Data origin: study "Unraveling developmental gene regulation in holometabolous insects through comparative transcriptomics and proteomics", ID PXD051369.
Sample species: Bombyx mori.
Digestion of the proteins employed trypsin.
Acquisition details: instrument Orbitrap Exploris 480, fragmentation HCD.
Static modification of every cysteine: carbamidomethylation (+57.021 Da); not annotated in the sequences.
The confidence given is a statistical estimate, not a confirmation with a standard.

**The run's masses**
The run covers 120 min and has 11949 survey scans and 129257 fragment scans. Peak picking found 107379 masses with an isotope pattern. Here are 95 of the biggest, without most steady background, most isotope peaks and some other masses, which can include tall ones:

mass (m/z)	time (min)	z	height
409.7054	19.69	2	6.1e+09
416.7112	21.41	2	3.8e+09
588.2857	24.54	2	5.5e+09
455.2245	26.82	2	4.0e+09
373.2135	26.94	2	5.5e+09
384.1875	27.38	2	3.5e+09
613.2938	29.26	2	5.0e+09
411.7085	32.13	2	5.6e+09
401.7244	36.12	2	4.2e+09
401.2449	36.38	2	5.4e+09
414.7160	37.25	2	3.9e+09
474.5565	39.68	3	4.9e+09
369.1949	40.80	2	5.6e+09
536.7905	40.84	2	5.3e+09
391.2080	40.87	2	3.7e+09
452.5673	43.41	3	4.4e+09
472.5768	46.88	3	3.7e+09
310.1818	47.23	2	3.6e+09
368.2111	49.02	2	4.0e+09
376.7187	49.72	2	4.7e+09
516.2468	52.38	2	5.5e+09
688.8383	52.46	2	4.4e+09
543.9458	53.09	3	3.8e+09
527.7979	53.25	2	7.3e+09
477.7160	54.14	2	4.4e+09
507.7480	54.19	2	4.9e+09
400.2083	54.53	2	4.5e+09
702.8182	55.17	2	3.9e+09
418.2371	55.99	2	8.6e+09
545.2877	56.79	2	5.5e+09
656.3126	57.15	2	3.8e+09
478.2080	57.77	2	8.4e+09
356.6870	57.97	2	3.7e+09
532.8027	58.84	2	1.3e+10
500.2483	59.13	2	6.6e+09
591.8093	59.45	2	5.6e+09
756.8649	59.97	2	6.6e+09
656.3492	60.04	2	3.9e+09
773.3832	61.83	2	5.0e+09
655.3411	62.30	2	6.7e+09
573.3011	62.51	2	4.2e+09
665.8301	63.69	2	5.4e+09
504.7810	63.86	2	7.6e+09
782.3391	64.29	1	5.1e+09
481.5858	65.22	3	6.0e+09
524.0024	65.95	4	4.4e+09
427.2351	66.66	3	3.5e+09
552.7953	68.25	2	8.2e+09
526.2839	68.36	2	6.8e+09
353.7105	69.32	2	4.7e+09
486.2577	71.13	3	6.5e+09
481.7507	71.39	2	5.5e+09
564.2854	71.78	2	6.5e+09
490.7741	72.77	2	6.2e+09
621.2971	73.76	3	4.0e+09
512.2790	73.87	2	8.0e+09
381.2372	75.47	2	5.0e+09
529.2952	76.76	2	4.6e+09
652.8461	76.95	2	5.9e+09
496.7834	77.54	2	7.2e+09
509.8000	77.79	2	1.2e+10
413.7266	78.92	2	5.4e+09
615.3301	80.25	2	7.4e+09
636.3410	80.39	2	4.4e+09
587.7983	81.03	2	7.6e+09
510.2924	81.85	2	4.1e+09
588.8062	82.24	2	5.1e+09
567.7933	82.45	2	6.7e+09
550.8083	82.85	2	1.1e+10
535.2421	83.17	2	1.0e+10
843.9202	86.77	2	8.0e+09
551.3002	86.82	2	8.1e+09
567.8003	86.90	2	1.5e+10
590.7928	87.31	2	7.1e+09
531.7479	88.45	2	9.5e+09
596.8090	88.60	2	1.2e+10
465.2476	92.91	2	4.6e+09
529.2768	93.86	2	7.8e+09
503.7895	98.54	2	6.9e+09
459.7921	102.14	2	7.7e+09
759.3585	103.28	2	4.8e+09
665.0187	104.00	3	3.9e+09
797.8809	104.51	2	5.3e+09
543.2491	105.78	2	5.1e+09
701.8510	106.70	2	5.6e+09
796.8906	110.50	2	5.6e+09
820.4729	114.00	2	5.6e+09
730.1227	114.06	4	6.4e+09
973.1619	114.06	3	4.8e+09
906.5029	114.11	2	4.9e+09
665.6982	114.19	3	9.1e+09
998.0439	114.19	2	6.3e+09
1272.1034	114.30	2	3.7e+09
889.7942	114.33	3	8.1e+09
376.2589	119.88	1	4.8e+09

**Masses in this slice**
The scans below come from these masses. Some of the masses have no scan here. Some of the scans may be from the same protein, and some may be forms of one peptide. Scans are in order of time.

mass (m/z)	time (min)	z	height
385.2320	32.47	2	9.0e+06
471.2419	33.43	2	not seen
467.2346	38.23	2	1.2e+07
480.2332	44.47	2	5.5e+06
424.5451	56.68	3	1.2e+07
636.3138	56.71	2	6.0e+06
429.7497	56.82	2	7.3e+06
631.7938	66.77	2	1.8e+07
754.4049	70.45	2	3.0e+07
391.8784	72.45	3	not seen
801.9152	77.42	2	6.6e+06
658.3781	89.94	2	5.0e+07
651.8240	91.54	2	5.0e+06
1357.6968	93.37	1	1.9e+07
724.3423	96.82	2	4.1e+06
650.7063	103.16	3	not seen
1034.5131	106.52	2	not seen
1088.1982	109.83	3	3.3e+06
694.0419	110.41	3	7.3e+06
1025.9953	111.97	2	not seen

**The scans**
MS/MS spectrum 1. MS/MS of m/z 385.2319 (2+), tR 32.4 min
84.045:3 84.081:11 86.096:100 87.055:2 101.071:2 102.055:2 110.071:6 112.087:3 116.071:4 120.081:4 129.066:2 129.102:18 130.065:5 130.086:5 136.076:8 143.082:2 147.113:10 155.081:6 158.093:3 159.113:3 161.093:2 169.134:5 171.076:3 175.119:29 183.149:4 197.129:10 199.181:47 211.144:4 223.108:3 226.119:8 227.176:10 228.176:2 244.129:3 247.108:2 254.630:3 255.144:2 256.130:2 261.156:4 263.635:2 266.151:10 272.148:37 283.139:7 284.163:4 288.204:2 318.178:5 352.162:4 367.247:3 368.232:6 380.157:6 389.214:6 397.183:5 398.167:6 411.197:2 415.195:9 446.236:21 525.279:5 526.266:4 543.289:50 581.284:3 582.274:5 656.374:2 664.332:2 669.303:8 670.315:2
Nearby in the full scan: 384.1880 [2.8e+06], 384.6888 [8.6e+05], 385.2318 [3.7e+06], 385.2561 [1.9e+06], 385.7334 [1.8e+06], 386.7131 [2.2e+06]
Peak labels:
- 84.081: K-NH3 immonium
- 86.096: L/I immonium
- 87.055: N immonium
- 101.071: internal GA-CO
- 129.066: internal GA
- 129.102: y1-H2O
- 130.086: y1-NH3
- 147.113: y1
- 155.081: internal PG
- 183.149: internal LP-CO
- 199.181: a2
- 211.144: internal LP
- 226.119: internal PGA
- 227.176: b2
- 244.129: y2-NH3
- 261.156: y2
- 263.635: y6-NH3^2+
- 272.148: y6^2+
- 283.139: internal PGAG
- 318.178: y3
- 389.214: y4
- 397.183: internal PGAGN
- 446.236: y5
- 526.266: y6-NH3
- 543.289: y6
- 656.374: y7
Match: ILPGAGNK, almost certain, 99%
From: Inositol polyphosphate 1-phosphatase (101745603, A0A8R2AFX3)

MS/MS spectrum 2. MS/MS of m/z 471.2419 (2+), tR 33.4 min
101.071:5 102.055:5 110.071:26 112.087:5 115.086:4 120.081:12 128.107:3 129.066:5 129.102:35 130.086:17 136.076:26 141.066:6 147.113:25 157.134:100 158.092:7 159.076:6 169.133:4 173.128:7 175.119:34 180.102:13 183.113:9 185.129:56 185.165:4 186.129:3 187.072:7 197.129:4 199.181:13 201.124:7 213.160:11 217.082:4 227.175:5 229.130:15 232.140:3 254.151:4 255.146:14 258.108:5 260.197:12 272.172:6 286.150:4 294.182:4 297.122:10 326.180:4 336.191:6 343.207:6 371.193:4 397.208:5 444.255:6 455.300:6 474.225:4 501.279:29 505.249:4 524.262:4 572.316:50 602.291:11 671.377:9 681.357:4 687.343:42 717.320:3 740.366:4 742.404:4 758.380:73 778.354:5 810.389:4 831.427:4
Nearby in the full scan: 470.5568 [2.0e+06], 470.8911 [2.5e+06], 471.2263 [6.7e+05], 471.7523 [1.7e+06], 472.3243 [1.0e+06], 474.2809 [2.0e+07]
Peak labels:
- 129.102: y1-H2O
- 130.086: y1-NH3
- 136.076: Y immonium
- 147.113: y1
- 197.129: b2-CH4SO
- 397.208: y3
- 681.357: y7
- 810.389: y8-H2O
Match: IM(+15.99)AAAAYSK, highly likely, 90%
From: Inositol polyphosphate 1-phosphatase (101745603, A0A8R2AFX3)

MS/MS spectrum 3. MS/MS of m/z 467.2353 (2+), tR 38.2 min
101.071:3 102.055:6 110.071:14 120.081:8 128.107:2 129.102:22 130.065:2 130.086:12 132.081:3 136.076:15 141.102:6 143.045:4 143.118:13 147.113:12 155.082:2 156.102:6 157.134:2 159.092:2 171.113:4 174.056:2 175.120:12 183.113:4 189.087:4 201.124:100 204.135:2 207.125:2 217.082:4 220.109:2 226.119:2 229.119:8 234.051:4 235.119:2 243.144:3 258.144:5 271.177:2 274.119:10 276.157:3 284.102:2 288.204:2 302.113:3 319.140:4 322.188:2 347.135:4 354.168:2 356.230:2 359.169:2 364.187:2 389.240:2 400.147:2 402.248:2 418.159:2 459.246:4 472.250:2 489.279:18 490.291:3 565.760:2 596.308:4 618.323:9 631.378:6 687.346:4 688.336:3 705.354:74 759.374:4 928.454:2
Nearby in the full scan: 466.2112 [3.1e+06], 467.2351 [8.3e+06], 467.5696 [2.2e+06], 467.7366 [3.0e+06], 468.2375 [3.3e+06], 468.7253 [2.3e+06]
Peak labels:
- 102.055: E immonium
- 175.120: y1
- 189.087: internal SE-CO
- 201.124: a2
- 217.082: internal SE
- 229.119: b2
- 271.177: y2-NH3
- 288.204: y2
- 402.248: y3
- 418.159: internal SESN
- 472.250: y4-NH3
- 489.279: y4
- 618.323: y5
- 687.346: y6-H2O
- 705.354: y6
Match: DISESNIR, almost certain, 98%
From: Inositol polyphosphate 1-phosphatase (101745603, A0A8R2AFX3)

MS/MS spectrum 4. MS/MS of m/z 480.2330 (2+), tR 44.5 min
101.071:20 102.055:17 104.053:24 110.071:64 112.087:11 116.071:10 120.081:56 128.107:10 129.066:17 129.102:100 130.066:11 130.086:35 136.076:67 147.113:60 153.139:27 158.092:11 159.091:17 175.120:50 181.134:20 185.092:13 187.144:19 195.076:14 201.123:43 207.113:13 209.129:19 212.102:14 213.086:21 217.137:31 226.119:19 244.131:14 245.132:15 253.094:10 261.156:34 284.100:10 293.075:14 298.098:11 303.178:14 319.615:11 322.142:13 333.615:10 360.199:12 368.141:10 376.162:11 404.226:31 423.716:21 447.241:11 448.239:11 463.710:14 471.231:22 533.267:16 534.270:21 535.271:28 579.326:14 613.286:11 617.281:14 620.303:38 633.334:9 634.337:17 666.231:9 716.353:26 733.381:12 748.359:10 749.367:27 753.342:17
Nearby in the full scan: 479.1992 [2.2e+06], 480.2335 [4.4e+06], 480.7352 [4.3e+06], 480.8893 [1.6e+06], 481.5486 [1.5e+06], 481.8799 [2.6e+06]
Peak labels:
- 129.102: y1-H2O
- 130.086: y1-NH3
- 147.113: y1
- 159.091: W immonium
- 195.076: b2-NH3
- 212.102: b2
- 244.131: y2-NH3
- 261.156: y2
- 447.241: y3
- 471.231: precursor-H2O^2+
- 534.270: y4
- 633.334: y5
- 748.359: y6
Match: NPDVSWNK, almost certain, 99%
From: Uncharacterized protein (A0A8R1WJQ3)

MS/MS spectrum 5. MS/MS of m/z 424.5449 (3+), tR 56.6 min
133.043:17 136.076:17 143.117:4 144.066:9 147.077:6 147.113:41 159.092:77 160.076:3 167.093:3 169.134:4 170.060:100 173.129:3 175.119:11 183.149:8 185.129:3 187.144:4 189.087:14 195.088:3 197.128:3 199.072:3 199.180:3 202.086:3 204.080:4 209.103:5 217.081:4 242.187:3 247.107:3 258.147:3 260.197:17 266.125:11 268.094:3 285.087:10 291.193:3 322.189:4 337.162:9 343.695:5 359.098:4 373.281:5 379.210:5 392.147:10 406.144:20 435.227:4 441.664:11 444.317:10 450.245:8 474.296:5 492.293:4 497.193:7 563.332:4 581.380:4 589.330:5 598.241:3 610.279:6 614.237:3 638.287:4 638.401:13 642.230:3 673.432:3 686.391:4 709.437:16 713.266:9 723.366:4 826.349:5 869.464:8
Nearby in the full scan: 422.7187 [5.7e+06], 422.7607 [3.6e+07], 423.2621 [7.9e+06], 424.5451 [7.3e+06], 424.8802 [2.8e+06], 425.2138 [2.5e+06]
Peak labels:
- 133.043: C(cam) immonium
- 147.113: y1
- 159.092: W immonium
- 187.144: y3^2+
- 242.187: y2-H2O
- 260.197: y2
- 266.125: internal AGH
- 291.193: y5^2+
- 322.189: internal HAI
- 337.162: internal AGHA
- 373.281: y3
- 379.210: internal GHAI
- 444.317: y4
- 581.380: y5
- 638.401: y6
- 709.437: y7
- 869.464: y8
Match: WDTCAGHAILK, almost certain, 99%
From: Inositol polyphosphate 1-phosphatase (101745603, A0A8R2AFX3)

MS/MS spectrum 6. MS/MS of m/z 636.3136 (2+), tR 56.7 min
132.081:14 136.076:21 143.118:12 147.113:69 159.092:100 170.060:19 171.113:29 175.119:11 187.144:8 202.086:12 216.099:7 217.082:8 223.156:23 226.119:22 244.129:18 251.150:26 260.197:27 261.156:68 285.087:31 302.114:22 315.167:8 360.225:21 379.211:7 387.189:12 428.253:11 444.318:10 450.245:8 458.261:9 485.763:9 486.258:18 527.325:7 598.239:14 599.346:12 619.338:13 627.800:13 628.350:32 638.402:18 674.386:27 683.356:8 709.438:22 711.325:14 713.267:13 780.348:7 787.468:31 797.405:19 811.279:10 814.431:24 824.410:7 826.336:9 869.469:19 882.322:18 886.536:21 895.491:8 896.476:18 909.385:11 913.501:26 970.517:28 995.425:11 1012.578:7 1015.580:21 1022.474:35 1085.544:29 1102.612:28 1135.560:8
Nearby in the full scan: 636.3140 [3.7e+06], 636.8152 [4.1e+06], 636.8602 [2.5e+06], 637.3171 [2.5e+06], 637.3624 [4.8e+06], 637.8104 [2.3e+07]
The same neutral mass as scan 5, at another charge and at about the same time. The peaks in common include scan 5's y1, y2, y4, y6, y7 and y8.
Peak labels:
- 147.113: y1
- 159.092: W immonium
- 260.197: y2
- 302.114: b2
- 379.211: internal GHAI
- 444.318: y4
- 485.763: y9^2+
- 627.800: precursor-NH3^2+
- 638.402: y6
- 709.438: y7
- 869.469: y8
- 970.517: y9
- 1085.544: y10
Match: WDTCAGHAILK, almost certain, 99%
From: Inositol polyphosphate 1-phosphatase (101745603, A0A8R2AFX3)

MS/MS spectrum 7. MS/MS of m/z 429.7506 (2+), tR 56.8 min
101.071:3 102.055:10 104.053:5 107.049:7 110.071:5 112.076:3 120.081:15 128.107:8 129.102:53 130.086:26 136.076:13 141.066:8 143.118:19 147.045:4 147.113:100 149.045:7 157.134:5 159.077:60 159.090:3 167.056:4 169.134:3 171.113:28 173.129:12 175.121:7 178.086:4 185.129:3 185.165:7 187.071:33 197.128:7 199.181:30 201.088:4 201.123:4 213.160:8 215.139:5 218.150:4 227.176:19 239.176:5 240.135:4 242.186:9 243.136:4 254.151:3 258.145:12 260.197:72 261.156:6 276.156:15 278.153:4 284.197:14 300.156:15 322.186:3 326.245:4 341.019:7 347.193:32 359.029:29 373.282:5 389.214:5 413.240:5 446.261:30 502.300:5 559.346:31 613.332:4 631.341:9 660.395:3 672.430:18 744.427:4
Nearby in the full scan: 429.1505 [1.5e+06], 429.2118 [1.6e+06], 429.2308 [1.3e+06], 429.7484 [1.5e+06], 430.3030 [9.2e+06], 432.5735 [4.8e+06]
Peak labels:
- 102.055: E immonium
- 129.102: y1-H2O
- 130.086: y1-NH3
- 143.118: internal VA-CO
- 147.113: y1
- 157.134: internal AL-CO
- 159.077: a2
- 171.113: internal VA
- 185.129: internal AL
- 185.165: internal LV-CO
- 187.071: b2
- 199.181: internal LL-CO
- 201.088: internal AE
- 213.160: internal LV
- 227.176: internal LL
- 258.145: y2-H2O
- 276.156: y2
- 284.197: internal LVA
- 300.156: b3
- 326.245: internal LLV
- 347.193: y3
- 413.240: b4
- 446.261: y4
- 559.346: y5
- 672.430: y6
Match: DALLVAEK, highly likely, 95%
From: Inositol polyphosphate 1-phosphatase (101745603, A0A8R2AFX3)

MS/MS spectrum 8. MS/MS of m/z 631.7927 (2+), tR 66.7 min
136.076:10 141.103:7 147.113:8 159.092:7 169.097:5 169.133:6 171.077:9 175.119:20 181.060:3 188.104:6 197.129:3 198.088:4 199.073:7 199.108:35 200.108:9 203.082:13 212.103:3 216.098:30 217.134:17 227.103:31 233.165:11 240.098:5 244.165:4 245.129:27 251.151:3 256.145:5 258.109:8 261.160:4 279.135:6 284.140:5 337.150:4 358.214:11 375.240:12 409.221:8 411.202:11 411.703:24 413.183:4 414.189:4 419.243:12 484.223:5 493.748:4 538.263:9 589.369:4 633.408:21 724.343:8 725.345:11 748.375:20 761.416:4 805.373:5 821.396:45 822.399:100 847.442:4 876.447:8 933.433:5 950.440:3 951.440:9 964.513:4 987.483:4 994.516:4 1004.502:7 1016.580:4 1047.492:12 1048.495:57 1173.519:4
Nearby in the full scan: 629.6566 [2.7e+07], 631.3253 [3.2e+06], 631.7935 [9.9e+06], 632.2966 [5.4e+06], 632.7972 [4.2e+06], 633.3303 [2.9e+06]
Peak labels:
- 136.076: Y immonium
- 159.092: W immonium
- 175.119: y1
- 188.104: a2
- 198.088: b2-H2O
- 199.073: b2-NH3
- 216.098: b2
- 409.221: y3
- 411.202: y6^2+
- 413.183: internal EPW
- 484.223: internal PWEA
- 538.263: y4
- 724.343: y5
- 821.396: y6
- 950.440: y7
- 1047.492: y8
Match: TNPEPWEAYR, almost certain, 99%
From: Uncharacterized protein (A0A8R1WJQ3)

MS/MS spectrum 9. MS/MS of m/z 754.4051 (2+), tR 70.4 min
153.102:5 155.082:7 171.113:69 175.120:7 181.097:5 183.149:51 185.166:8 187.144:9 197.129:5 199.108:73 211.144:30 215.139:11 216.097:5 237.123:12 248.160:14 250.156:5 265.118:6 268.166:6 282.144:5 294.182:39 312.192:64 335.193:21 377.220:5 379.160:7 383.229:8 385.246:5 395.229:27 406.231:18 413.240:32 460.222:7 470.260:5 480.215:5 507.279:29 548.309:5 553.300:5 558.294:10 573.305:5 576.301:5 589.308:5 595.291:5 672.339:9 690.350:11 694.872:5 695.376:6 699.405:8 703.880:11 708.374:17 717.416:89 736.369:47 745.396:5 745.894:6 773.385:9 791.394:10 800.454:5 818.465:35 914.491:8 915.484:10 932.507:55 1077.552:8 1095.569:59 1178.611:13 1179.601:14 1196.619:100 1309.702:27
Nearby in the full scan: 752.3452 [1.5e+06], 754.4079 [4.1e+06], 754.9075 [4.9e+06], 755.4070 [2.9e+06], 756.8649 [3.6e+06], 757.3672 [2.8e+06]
Peak labels:
- 171.113: a2
- 181.097: b2-H2O
- 183.149: internal PI-CO
- 187.144: internal IT-CO
- 197.129: internal IT-H2O
- 199.108: b2
- 211.144: internal PI
- 215.139: internal IT
- 216.097: internal NT
- 237.123: internal TY-CO
- 248.160: y2
- 265.118: internal TY
- 294.182: b3-H2O
- 312.192: b3
- 335.193: y3
- 379.160: internal TYN
- 383.229: internal PLTA
- 385.246: a4
- 395.229: b4-H2O
- 406.231: y4
- 413.240: b4
- 470.260: internal PLTAS
- 507.279: y5
- 548.309: a5
- 558.294: b5-H2O
- 576.301: b5
- 672.339: b6-H2O
- 690.350: b6
- 694.872: y13-H2O^2+
- 695.376: y13-H2O^2+ isotope
- 699.405: y7-H2O
- 703.880: y13^2+
- 717.416: y7
- 745.396: precursor-H2O^2+
- 745.894: precursor-NH3^2+
- 773.385: b7-H2O
- 791.394: b7
- 800.454: y8-H2O
- 818.465: y8
- 914.491: y9-H2O
- 915.484: y9-NH3
- 932.507: y9
- 1077.552: y10-H2O
- 1095.569: y10
- 1178.611: y11-H2O
- 1179.601: y11-NH3
- 1196.619: y11
- 1309.702: y12
Match: TPITYNTPLTASTK, almost certain, 99%
From: Inositol polyphosphate 1-phosphatase (101745603, A0A8R2AFX3)

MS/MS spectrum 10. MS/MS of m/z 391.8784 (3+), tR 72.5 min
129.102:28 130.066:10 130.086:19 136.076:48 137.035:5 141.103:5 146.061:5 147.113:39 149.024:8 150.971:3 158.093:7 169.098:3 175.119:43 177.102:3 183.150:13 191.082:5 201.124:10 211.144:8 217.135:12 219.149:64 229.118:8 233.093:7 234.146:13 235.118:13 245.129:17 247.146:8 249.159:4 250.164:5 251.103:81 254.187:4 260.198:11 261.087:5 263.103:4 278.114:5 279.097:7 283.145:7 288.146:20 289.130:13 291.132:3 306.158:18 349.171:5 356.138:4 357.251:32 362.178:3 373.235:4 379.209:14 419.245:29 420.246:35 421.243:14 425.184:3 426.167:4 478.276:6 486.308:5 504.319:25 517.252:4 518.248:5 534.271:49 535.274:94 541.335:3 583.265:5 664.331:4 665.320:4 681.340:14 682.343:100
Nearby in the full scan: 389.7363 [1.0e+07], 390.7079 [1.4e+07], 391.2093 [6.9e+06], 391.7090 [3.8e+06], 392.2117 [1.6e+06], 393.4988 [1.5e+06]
Peak labels:
- 158.093: y1-NH3
- 175.119: y1
- 191.082: a2
- 235.118: b4^2+
- 356.138: b3
- 362.178: y3-NH3
- 379.209: y3
- 478.276: y4
- 583.265: b5
Match: MSHLNIVGFR, more likely than not, 80%
From: Protein kinase domain-containing protein (A0A8R2QUJ5), if the peptide is right

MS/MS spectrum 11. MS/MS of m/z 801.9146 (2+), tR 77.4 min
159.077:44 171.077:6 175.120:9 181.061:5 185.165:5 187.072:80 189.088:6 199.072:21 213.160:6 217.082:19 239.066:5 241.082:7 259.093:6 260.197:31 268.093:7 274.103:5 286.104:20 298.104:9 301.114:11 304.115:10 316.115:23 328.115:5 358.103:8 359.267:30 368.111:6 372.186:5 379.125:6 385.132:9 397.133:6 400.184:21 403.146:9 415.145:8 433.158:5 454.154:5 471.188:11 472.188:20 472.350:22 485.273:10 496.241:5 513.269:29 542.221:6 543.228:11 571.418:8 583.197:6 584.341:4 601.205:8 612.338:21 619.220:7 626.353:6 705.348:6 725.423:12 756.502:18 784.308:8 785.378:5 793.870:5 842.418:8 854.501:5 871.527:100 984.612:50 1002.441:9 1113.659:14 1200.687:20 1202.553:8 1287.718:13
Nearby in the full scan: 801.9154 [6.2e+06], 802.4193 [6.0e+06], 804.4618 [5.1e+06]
Peak labels:
- 159.077: a2
- 185.165: internal VI-CO
- 187.072: b2
- 189.088: internal ES-CO
- 199.072: internal ES-H2O
- 213.160: internal VI
- 217.082: internal ES
- 241.082: internal EE-H2O
- 259.093: internal EE
- 260.197: y2
- 286.104: internal ESS-H2O
- 298.104: b3-H2O
- 301.114: internal N(+0.98)GQ
- 304.115: internal ESS
- 316.115: b3
- 359.267: y3
- 385.132: b4-H2O
- 400.184: internal N(+0.98)GQV
- 403.146: b4
- 433.158: internal EESS
- 472.350: y4
- 571.418: y5
- 601.205: b6-H2O
- 619.220: b6
- 756.502: y7
- 854.501: y8-NH3
- 871.527: y8
- 984.612: y9
- 1113.659: y10
- 1200.687: y11
- 1287.718: y12
Match: GEESSEIN(+0.98)GQVIVLK, almost certain, 99%
From: Inositol polyphosphate 1-phosphatase (101745603, A0A8R2AFX3)

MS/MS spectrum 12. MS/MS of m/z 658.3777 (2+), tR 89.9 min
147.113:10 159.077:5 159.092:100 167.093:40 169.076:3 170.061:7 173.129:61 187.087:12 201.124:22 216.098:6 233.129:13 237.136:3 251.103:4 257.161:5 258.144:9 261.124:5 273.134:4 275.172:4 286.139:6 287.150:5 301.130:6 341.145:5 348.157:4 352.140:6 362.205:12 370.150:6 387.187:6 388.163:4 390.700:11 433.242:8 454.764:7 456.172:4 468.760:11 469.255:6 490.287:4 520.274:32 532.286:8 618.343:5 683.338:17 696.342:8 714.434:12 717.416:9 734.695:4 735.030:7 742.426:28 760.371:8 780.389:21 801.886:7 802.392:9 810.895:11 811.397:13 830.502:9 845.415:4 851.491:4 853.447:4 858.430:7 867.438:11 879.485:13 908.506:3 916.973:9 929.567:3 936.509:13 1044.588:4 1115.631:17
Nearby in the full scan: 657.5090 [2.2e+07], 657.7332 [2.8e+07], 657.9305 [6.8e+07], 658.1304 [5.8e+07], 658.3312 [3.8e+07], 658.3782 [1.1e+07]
Peak labels:
- 147.113: y1
- 173.129: a2
- 201.124: b2
- 286.139: internal VAD
- 387.187: b4
- 490.287: y4
- 618.343: y5
- 717.416: y6
- 830.502: y7
- 929.567: y8
- 1044.588: y9
- 1115.631: y10
Match: TVADVLVQETIK, almost certain, 99%
From: Inositol polyphosphate 1-phosphatase (101745603, A0A8R2AFX3)

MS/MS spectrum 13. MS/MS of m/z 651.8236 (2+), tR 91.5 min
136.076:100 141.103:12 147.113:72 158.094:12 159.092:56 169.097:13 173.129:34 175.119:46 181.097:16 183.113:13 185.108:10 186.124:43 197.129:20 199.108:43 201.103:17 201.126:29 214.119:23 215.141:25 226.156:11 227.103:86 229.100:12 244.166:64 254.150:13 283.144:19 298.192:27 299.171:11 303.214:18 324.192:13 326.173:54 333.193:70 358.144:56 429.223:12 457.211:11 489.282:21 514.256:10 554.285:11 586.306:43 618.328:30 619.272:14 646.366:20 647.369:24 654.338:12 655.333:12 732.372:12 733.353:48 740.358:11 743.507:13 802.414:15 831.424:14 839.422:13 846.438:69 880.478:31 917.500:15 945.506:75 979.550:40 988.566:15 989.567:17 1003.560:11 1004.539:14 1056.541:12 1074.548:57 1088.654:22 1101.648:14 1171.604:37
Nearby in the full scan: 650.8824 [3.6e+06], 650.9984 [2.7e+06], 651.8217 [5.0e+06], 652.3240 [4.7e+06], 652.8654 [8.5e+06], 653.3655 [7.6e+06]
Peak labels:
- 147.113: y1
- 159.092: W immonium
- 229.100: b2
- 326.173: internal PEV
- 333.193: y2
- 358.144: b3
- 457.211: b4
- 489.282: y4
- 554.285: internal PEVLD
- 586.306: y10^2+
- 618.328: y5
- 733.353: y6
- 846.438: y7
- 945.506: y8
- 1056.541: y9-H2O
- 1074.548: y9
- 1171.604: y10
Match: MPEVLDEGVWK, almost certain, 99%
From: Preimplantation protein (732938, Q1HQ19)

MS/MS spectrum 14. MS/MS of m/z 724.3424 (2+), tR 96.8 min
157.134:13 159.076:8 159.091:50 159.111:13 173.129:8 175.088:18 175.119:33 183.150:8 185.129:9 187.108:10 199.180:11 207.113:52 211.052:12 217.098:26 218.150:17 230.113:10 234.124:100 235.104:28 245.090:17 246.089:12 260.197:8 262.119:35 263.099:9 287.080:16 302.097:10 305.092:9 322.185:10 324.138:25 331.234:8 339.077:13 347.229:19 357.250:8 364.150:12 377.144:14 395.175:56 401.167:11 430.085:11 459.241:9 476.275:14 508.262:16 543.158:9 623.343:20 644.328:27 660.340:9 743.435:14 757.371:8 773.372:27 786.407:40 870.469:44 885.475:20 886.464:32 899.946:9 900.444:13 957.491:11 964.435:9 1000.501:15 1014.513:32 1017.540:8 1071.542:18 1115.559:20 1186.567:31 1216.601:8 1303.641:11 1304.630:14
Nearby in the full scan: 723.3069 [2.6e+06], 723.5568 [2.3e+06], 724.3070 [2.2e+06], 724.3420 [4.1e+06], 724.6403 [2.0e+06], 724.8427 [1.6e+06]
Peak labels:
- 234.124: a2
- 245.090: b2-NH3
- 260.197: y2
- 262.119: b2
- 302.097: internal DAD
- 347.229: y3
- 364.150: internal FES
- 377.144: b3
- 401.167: internal DADV
- 459.241: y4-NH3
- 476.275: y4
- 623.343: y5
- 786.407: y6
- 885.475: y7
- 1000.501: y8
- 1071.542: y9
- 1186.567: y10
Match: NFDADVYFESIK, almost certain, 99%
From: TM7S3/TM198-like domain-containing protein (A0A8R2AKP3)

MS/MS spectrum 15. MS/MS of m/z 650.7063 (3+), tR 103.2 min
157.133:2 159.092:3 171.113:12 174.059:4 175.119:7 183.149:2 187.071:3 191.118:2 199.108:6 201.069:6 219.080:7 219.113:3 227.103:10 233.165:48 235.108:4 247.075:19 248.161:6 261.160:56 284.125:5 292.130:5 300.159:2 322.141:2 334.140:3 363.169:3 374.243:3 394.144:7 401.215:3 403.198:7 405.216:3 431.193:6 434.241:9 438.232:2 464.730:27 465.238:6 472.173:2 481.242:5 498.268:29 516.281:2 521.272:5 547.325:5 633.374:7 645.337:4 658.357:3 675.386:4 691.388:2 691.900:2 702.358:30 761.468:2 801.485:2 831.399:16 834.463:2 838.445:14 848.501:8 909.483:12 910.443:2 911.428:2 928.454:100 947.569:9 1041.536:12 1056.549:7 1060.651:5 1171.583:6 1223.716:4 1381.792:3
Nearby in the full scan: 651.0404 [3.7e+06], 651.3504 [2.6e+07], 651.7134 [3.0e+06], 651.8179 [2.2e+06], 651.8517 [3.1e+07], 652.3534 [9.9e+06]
Peak labels:
- 171.113: b2
- 175.119: y1
- 633.374: y5
- 761.468: y6
- 848.501: y7
- 947.569: y8
- 1060.651: y9
- 1223.716: y10
- 1381.792: y12
Match: VALGEVSAYIVSKPTIFR, highly likely, 90%
From: Inositol polyphosphate 1-phosphatase (101745603, A0A8R2AFX3)

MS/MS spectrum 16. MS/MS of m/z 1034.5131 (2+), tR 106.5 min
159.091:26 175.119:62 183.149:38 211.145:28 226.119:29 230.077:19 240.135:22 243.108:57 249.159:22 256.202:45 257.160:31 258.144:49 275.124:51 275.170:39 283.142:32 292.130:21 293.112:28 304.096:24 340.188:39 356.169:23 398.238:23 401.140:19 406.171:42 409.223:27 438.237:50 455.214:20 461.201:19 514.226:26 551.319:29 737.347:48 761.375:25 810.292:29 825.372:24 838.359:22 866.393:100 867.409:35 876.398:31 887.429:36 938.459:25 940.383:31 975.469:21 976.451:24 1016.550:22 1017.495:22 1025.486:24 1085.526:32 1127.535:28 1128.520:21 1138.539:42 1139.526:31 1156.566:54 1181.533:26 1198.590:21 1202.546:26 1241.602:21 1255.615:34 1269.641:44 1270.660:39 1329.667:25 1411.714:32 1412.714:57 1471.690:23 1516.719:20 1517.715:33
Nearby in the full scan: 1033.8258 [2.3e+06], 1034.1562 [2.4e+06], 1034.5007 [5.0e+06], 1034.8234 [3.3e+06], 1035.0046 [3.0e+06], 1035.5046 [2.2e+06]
Peak labels:
- 230.077: b2
- 257.160: y2-H2O
- 258.144: y2-NH3
- 275.170: y2
- 401.140: b4
- 438.237: y3
- 514.226: b5
- 551.319: y4
- 938.459: y8
- 1025.486: precursor-H2O^2+
- 1085.526: y9
- 1138.539: y10-H2O
- 1139.526: y10-NH3
- 1156.566: y10
- 1269.641: y11
Match: DNGNLDGIIAFSNDAIYQK, highly likely, 90%
From: Inositol polyphosphate 1-phosphatase (101745603, A0A8R2AFX3)

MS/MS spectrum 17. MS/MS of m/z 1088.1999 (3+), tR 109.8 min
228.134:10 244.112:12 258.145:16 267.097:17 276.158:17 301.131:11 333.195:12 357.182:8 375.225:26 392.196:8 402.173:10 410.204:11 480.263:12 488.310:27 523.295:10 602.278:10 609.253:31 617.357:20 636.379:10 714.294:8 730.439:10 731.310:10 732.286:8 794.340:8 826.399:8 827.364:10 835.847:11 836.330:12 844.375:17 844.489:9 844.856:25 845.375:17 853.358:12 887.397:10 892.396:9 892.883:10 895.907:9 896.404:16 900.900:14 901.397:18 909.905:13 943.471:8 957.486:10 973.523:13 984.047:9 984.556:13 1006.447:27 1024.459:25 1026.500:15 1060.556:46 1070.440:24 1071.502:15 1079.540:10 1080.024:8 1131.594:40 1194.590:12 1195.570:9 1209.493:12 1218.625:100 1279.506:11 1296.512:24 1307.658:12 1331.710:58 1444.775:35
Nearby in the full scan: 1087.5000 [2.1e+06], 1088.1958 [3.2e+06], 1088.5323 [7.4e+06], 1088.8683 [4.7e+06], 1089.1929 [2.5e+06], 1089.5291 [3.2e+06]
Peak labels:
- 228.134: internal NI
- 244.112: b2
- 258.145: y2-H2O
- 276.158: y2
- 301.131: b3
- 375.225: y3
- 402.173: b4
- 410.204: internal PPNT
- 488.310: y4
- 617.357: y5
- 730.439: y6
- 844.489: y7
- 844.856: b15-NH3^2+
- 853.358: b15^2+
- 900.900: b16-H2O^2+
- 901.397: b16-NH3^2+
- 909.905: b16^2+
- 973.523: y8
- 984.047: y18^2+
- 984.556: y18^2+ isotope
- 1060.556: y9
- 1131.594: y10
- 1209.493: b10
- 1218.625: y11
- 1279.506: b11-NH3
- 1296.512: b11
- 1331.710: y12
- 1444.775: y13
Match: WGGTYDMNFHSPPNTLLISASENIEIVEK, almost certain, 99%
From: Inositol polyphosphate 1-phosphatase (101745603, A0A8R2AFX3)

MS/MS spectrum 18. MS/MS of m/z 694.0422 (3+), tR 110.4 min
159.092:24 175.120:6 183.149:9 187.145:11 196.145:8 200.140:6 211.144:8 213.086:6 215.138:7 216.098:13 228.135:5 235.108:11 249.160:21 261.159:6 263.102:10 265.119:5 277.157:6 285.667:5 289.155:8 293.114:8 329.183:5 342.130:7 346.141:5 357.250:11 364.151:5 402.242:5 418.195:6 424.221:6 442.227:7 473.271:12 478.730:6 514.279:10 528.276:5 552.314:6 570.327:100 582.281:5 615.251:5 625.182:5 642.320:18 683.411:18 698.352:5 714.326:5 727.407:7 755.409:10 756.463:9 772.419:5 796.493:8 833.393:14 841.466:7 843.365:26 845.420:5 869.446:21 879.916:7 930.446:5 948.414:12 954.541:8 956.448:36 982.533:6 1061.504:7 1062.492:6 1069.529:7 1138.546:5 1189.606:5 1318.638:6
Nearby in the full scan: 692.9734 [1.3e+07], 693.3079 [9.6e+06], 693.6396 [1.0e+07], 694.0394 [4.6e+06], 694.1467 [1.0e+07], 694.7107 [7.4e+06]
Peak labels:
- 200.140: y2-H2O
- 228.135: y5-H2O^2+
- 277.157: y6-NH3^2+
- 285.667: y6^2+
- 329.183: internal LSQ
- 424.221: internal PPSAA
- 473.271: y5
- 478.730: b8^2+
- 552.314: y6-H2O
- 570.327: y6
- 615.251: b5
- 683.411: y7
- 714.326: b6
- 796.493: y8
- 843.365: b7
- 956.448: b8
- 1069.529: b9
- 1138.546: b10-H2O
Match: NFDHTVELLSQLIPPSAAK, almost certain, 99%
From: Inositol polyphosphate 1-phosphatase (101745603, A0A8R2AFX3)

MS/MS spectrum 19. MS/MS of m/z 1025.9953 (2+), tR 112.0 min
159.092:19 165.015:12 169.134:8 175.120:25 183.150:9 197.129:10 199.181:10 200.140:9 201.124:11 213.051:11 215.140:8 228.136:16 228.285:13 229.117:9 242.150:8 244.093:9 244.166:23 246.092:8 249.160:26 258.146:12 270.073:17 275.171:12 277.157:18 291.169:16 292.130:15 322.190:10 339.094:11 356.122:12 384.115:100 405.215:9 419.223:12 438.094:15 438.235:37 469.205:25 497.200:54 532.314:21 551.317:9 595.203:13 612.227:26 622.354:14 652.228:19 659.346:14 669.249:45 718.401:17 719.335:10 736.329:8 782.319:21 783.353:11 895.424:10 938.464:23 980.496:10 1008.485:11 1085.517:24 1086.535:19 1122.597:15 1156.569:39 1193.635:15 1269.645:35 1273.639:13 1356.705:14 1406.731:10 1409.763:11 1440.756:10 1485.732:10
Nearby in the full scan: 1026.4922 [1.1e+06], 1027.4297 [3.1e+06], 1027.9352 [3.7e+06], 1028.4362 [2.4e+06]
Compared with scan 16, this peptide measures about 17.04 Da lighter. Shared peaks include that scan's y2, y3, y4, y8, y9, y10 and y11. Shifted by that mass: that scan's b4 to 384.115, b5 to 497.200.
Peak labels:
- 200.140: internal NL-CO
- 201.124: internal LD-CO
- 213.051: b2
- 228.136: internal NL
- 229.117: internal LD
- 249.160: internal IY-CO
- 258.146: y2-NH3
- 270.073: b3
- 275.171: y2
- 277.157: internal IY
- 292.130: internal YQ
- 356.122: a4
- 384.115: b4
- 405.215: internal IYQ
- 438.235: y3
- 469.205: a5
- 497.200: b5
- 551.317: y4
- 595.203: b6-NH3
- 612.227: b6
- 622.354: y5
- 652.228: b7-NH3
- 669.249: b7
- 782.319: b8
- 895.424: b9
- 938.464: y8
- 1085.517: y9
- 1156.569: y10
- 1269.645: y11
Match: DN(-17.03)GNLDGIIAFSNDAIYQK, more likely than not, 70%
From: Inositol polyphosphate 1-phosphatase (101745603, A0A8R2AFX3), if the peptide is right

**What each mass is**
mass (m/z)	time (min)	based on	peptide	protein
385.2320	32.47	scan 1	ILPGAGNK	Inositol polyphosphate 1-phosphatase (A0A8R2AFX3)
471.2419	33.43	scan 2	IM(+15.99)AAAAYSK	Inositol polyphosphate 1-phosphatase (A0A8R2AFX3)
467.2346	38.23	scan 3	DISESNIR	Inositol polyphosphate 1-phosphatase (A0A8R2AFX3)
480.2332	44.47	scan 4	NPDVSWNK	Uncharacterized protein (A0A8R1WJQ3)
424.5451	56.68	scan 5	WDTCAGHAILK	Inositol polyphosphate 1-phosphatase (A0A8R2AFX3)
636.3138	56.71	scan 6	WDTCAGHAILK	Inositol polyphosphate 1-phosphatase (A0A8R2AFX3)
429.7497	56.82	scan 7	DALLVAEK	Inositol polyphosphate 1-phosphatase (A0A8R2AFX3)
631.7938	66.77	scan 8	TNPEPWEAYR	Uncharacterized protein (A0A8R1WJQ3)
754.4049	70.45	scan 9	TPITYNTPLTASTK	Inositol polyphosphate 1-phosphatase (A0A8R2AFX3)
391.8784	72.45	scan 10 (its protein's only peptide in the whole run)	MSHLNIVGFR (uncertain)	Protein kinase domain-containing protein (A0A8R2QUJ5), if the peptide is right (rests on one peptide)
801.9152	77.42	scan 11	GEESSEIN(+0.98)GQVIVLK	Inositol polyphosphate 1-phosphatase (A0A8R2AFX3)
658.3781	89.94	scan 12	TVADVLVQETIK	Inositol polyphosphate 1-phosphatase (A0A8R2AFX3)
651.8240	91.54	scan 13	MPEVLDEGVWK	Preimplantation protein (Q1HQ19)
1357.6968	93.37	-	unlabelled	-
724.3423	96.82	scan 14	NFDADVYFESIK	TM7S3/TM198-like domain-containing protein (A0A8R2AKP3)
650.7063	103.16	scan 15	VALGEVSAYIVSKPTIFR	Inositol polyphosphate 1-phosphatase (A0A8R2AFX3)
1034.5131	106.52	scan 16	DNGNLDGIIAFSNDAIYQK	Inositol polyphosphate 1-phosphatase (A0A8R2AFX3)
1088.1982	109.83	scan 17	WGGTYDMNFHSPPNTLLISASENIEIVEK	Inositol polyphosphate 1-phosphatase (A0A8R2AFX3)
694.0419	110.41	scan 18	NFDHTVELLSQLIPPSAAK	Inositol polyphosphate 1-phosphatase (A0A8R2AFX3)
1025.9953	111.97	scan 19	DN(-17.03)GNLDGIIAFSNDAIYQK (uncertain)	Inositol polyphosphate 1-phosphatase (A0A8R2AFX3), if the peptide is right

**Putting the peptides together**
- Scans 1, 2, 3, 5, 6, 7, 9, 11, 12, 15, 16, 17 and 18: 12 peptides of Inositol polyphosphate 1-phosphatase (101745603, A0A8R2AFX3). These scans cover residues 29-44, 51-62, 78-120, 213-241, 251-258, 262-290 and 303-335 of its 342 residues. Scan 19 may belong here too.
- Scans 4 and 8: 2 peptides of Uncharacterized protein (A0A8R1WJQ3). These scans cover residues 40-47 and 49-58 of its 85 residues.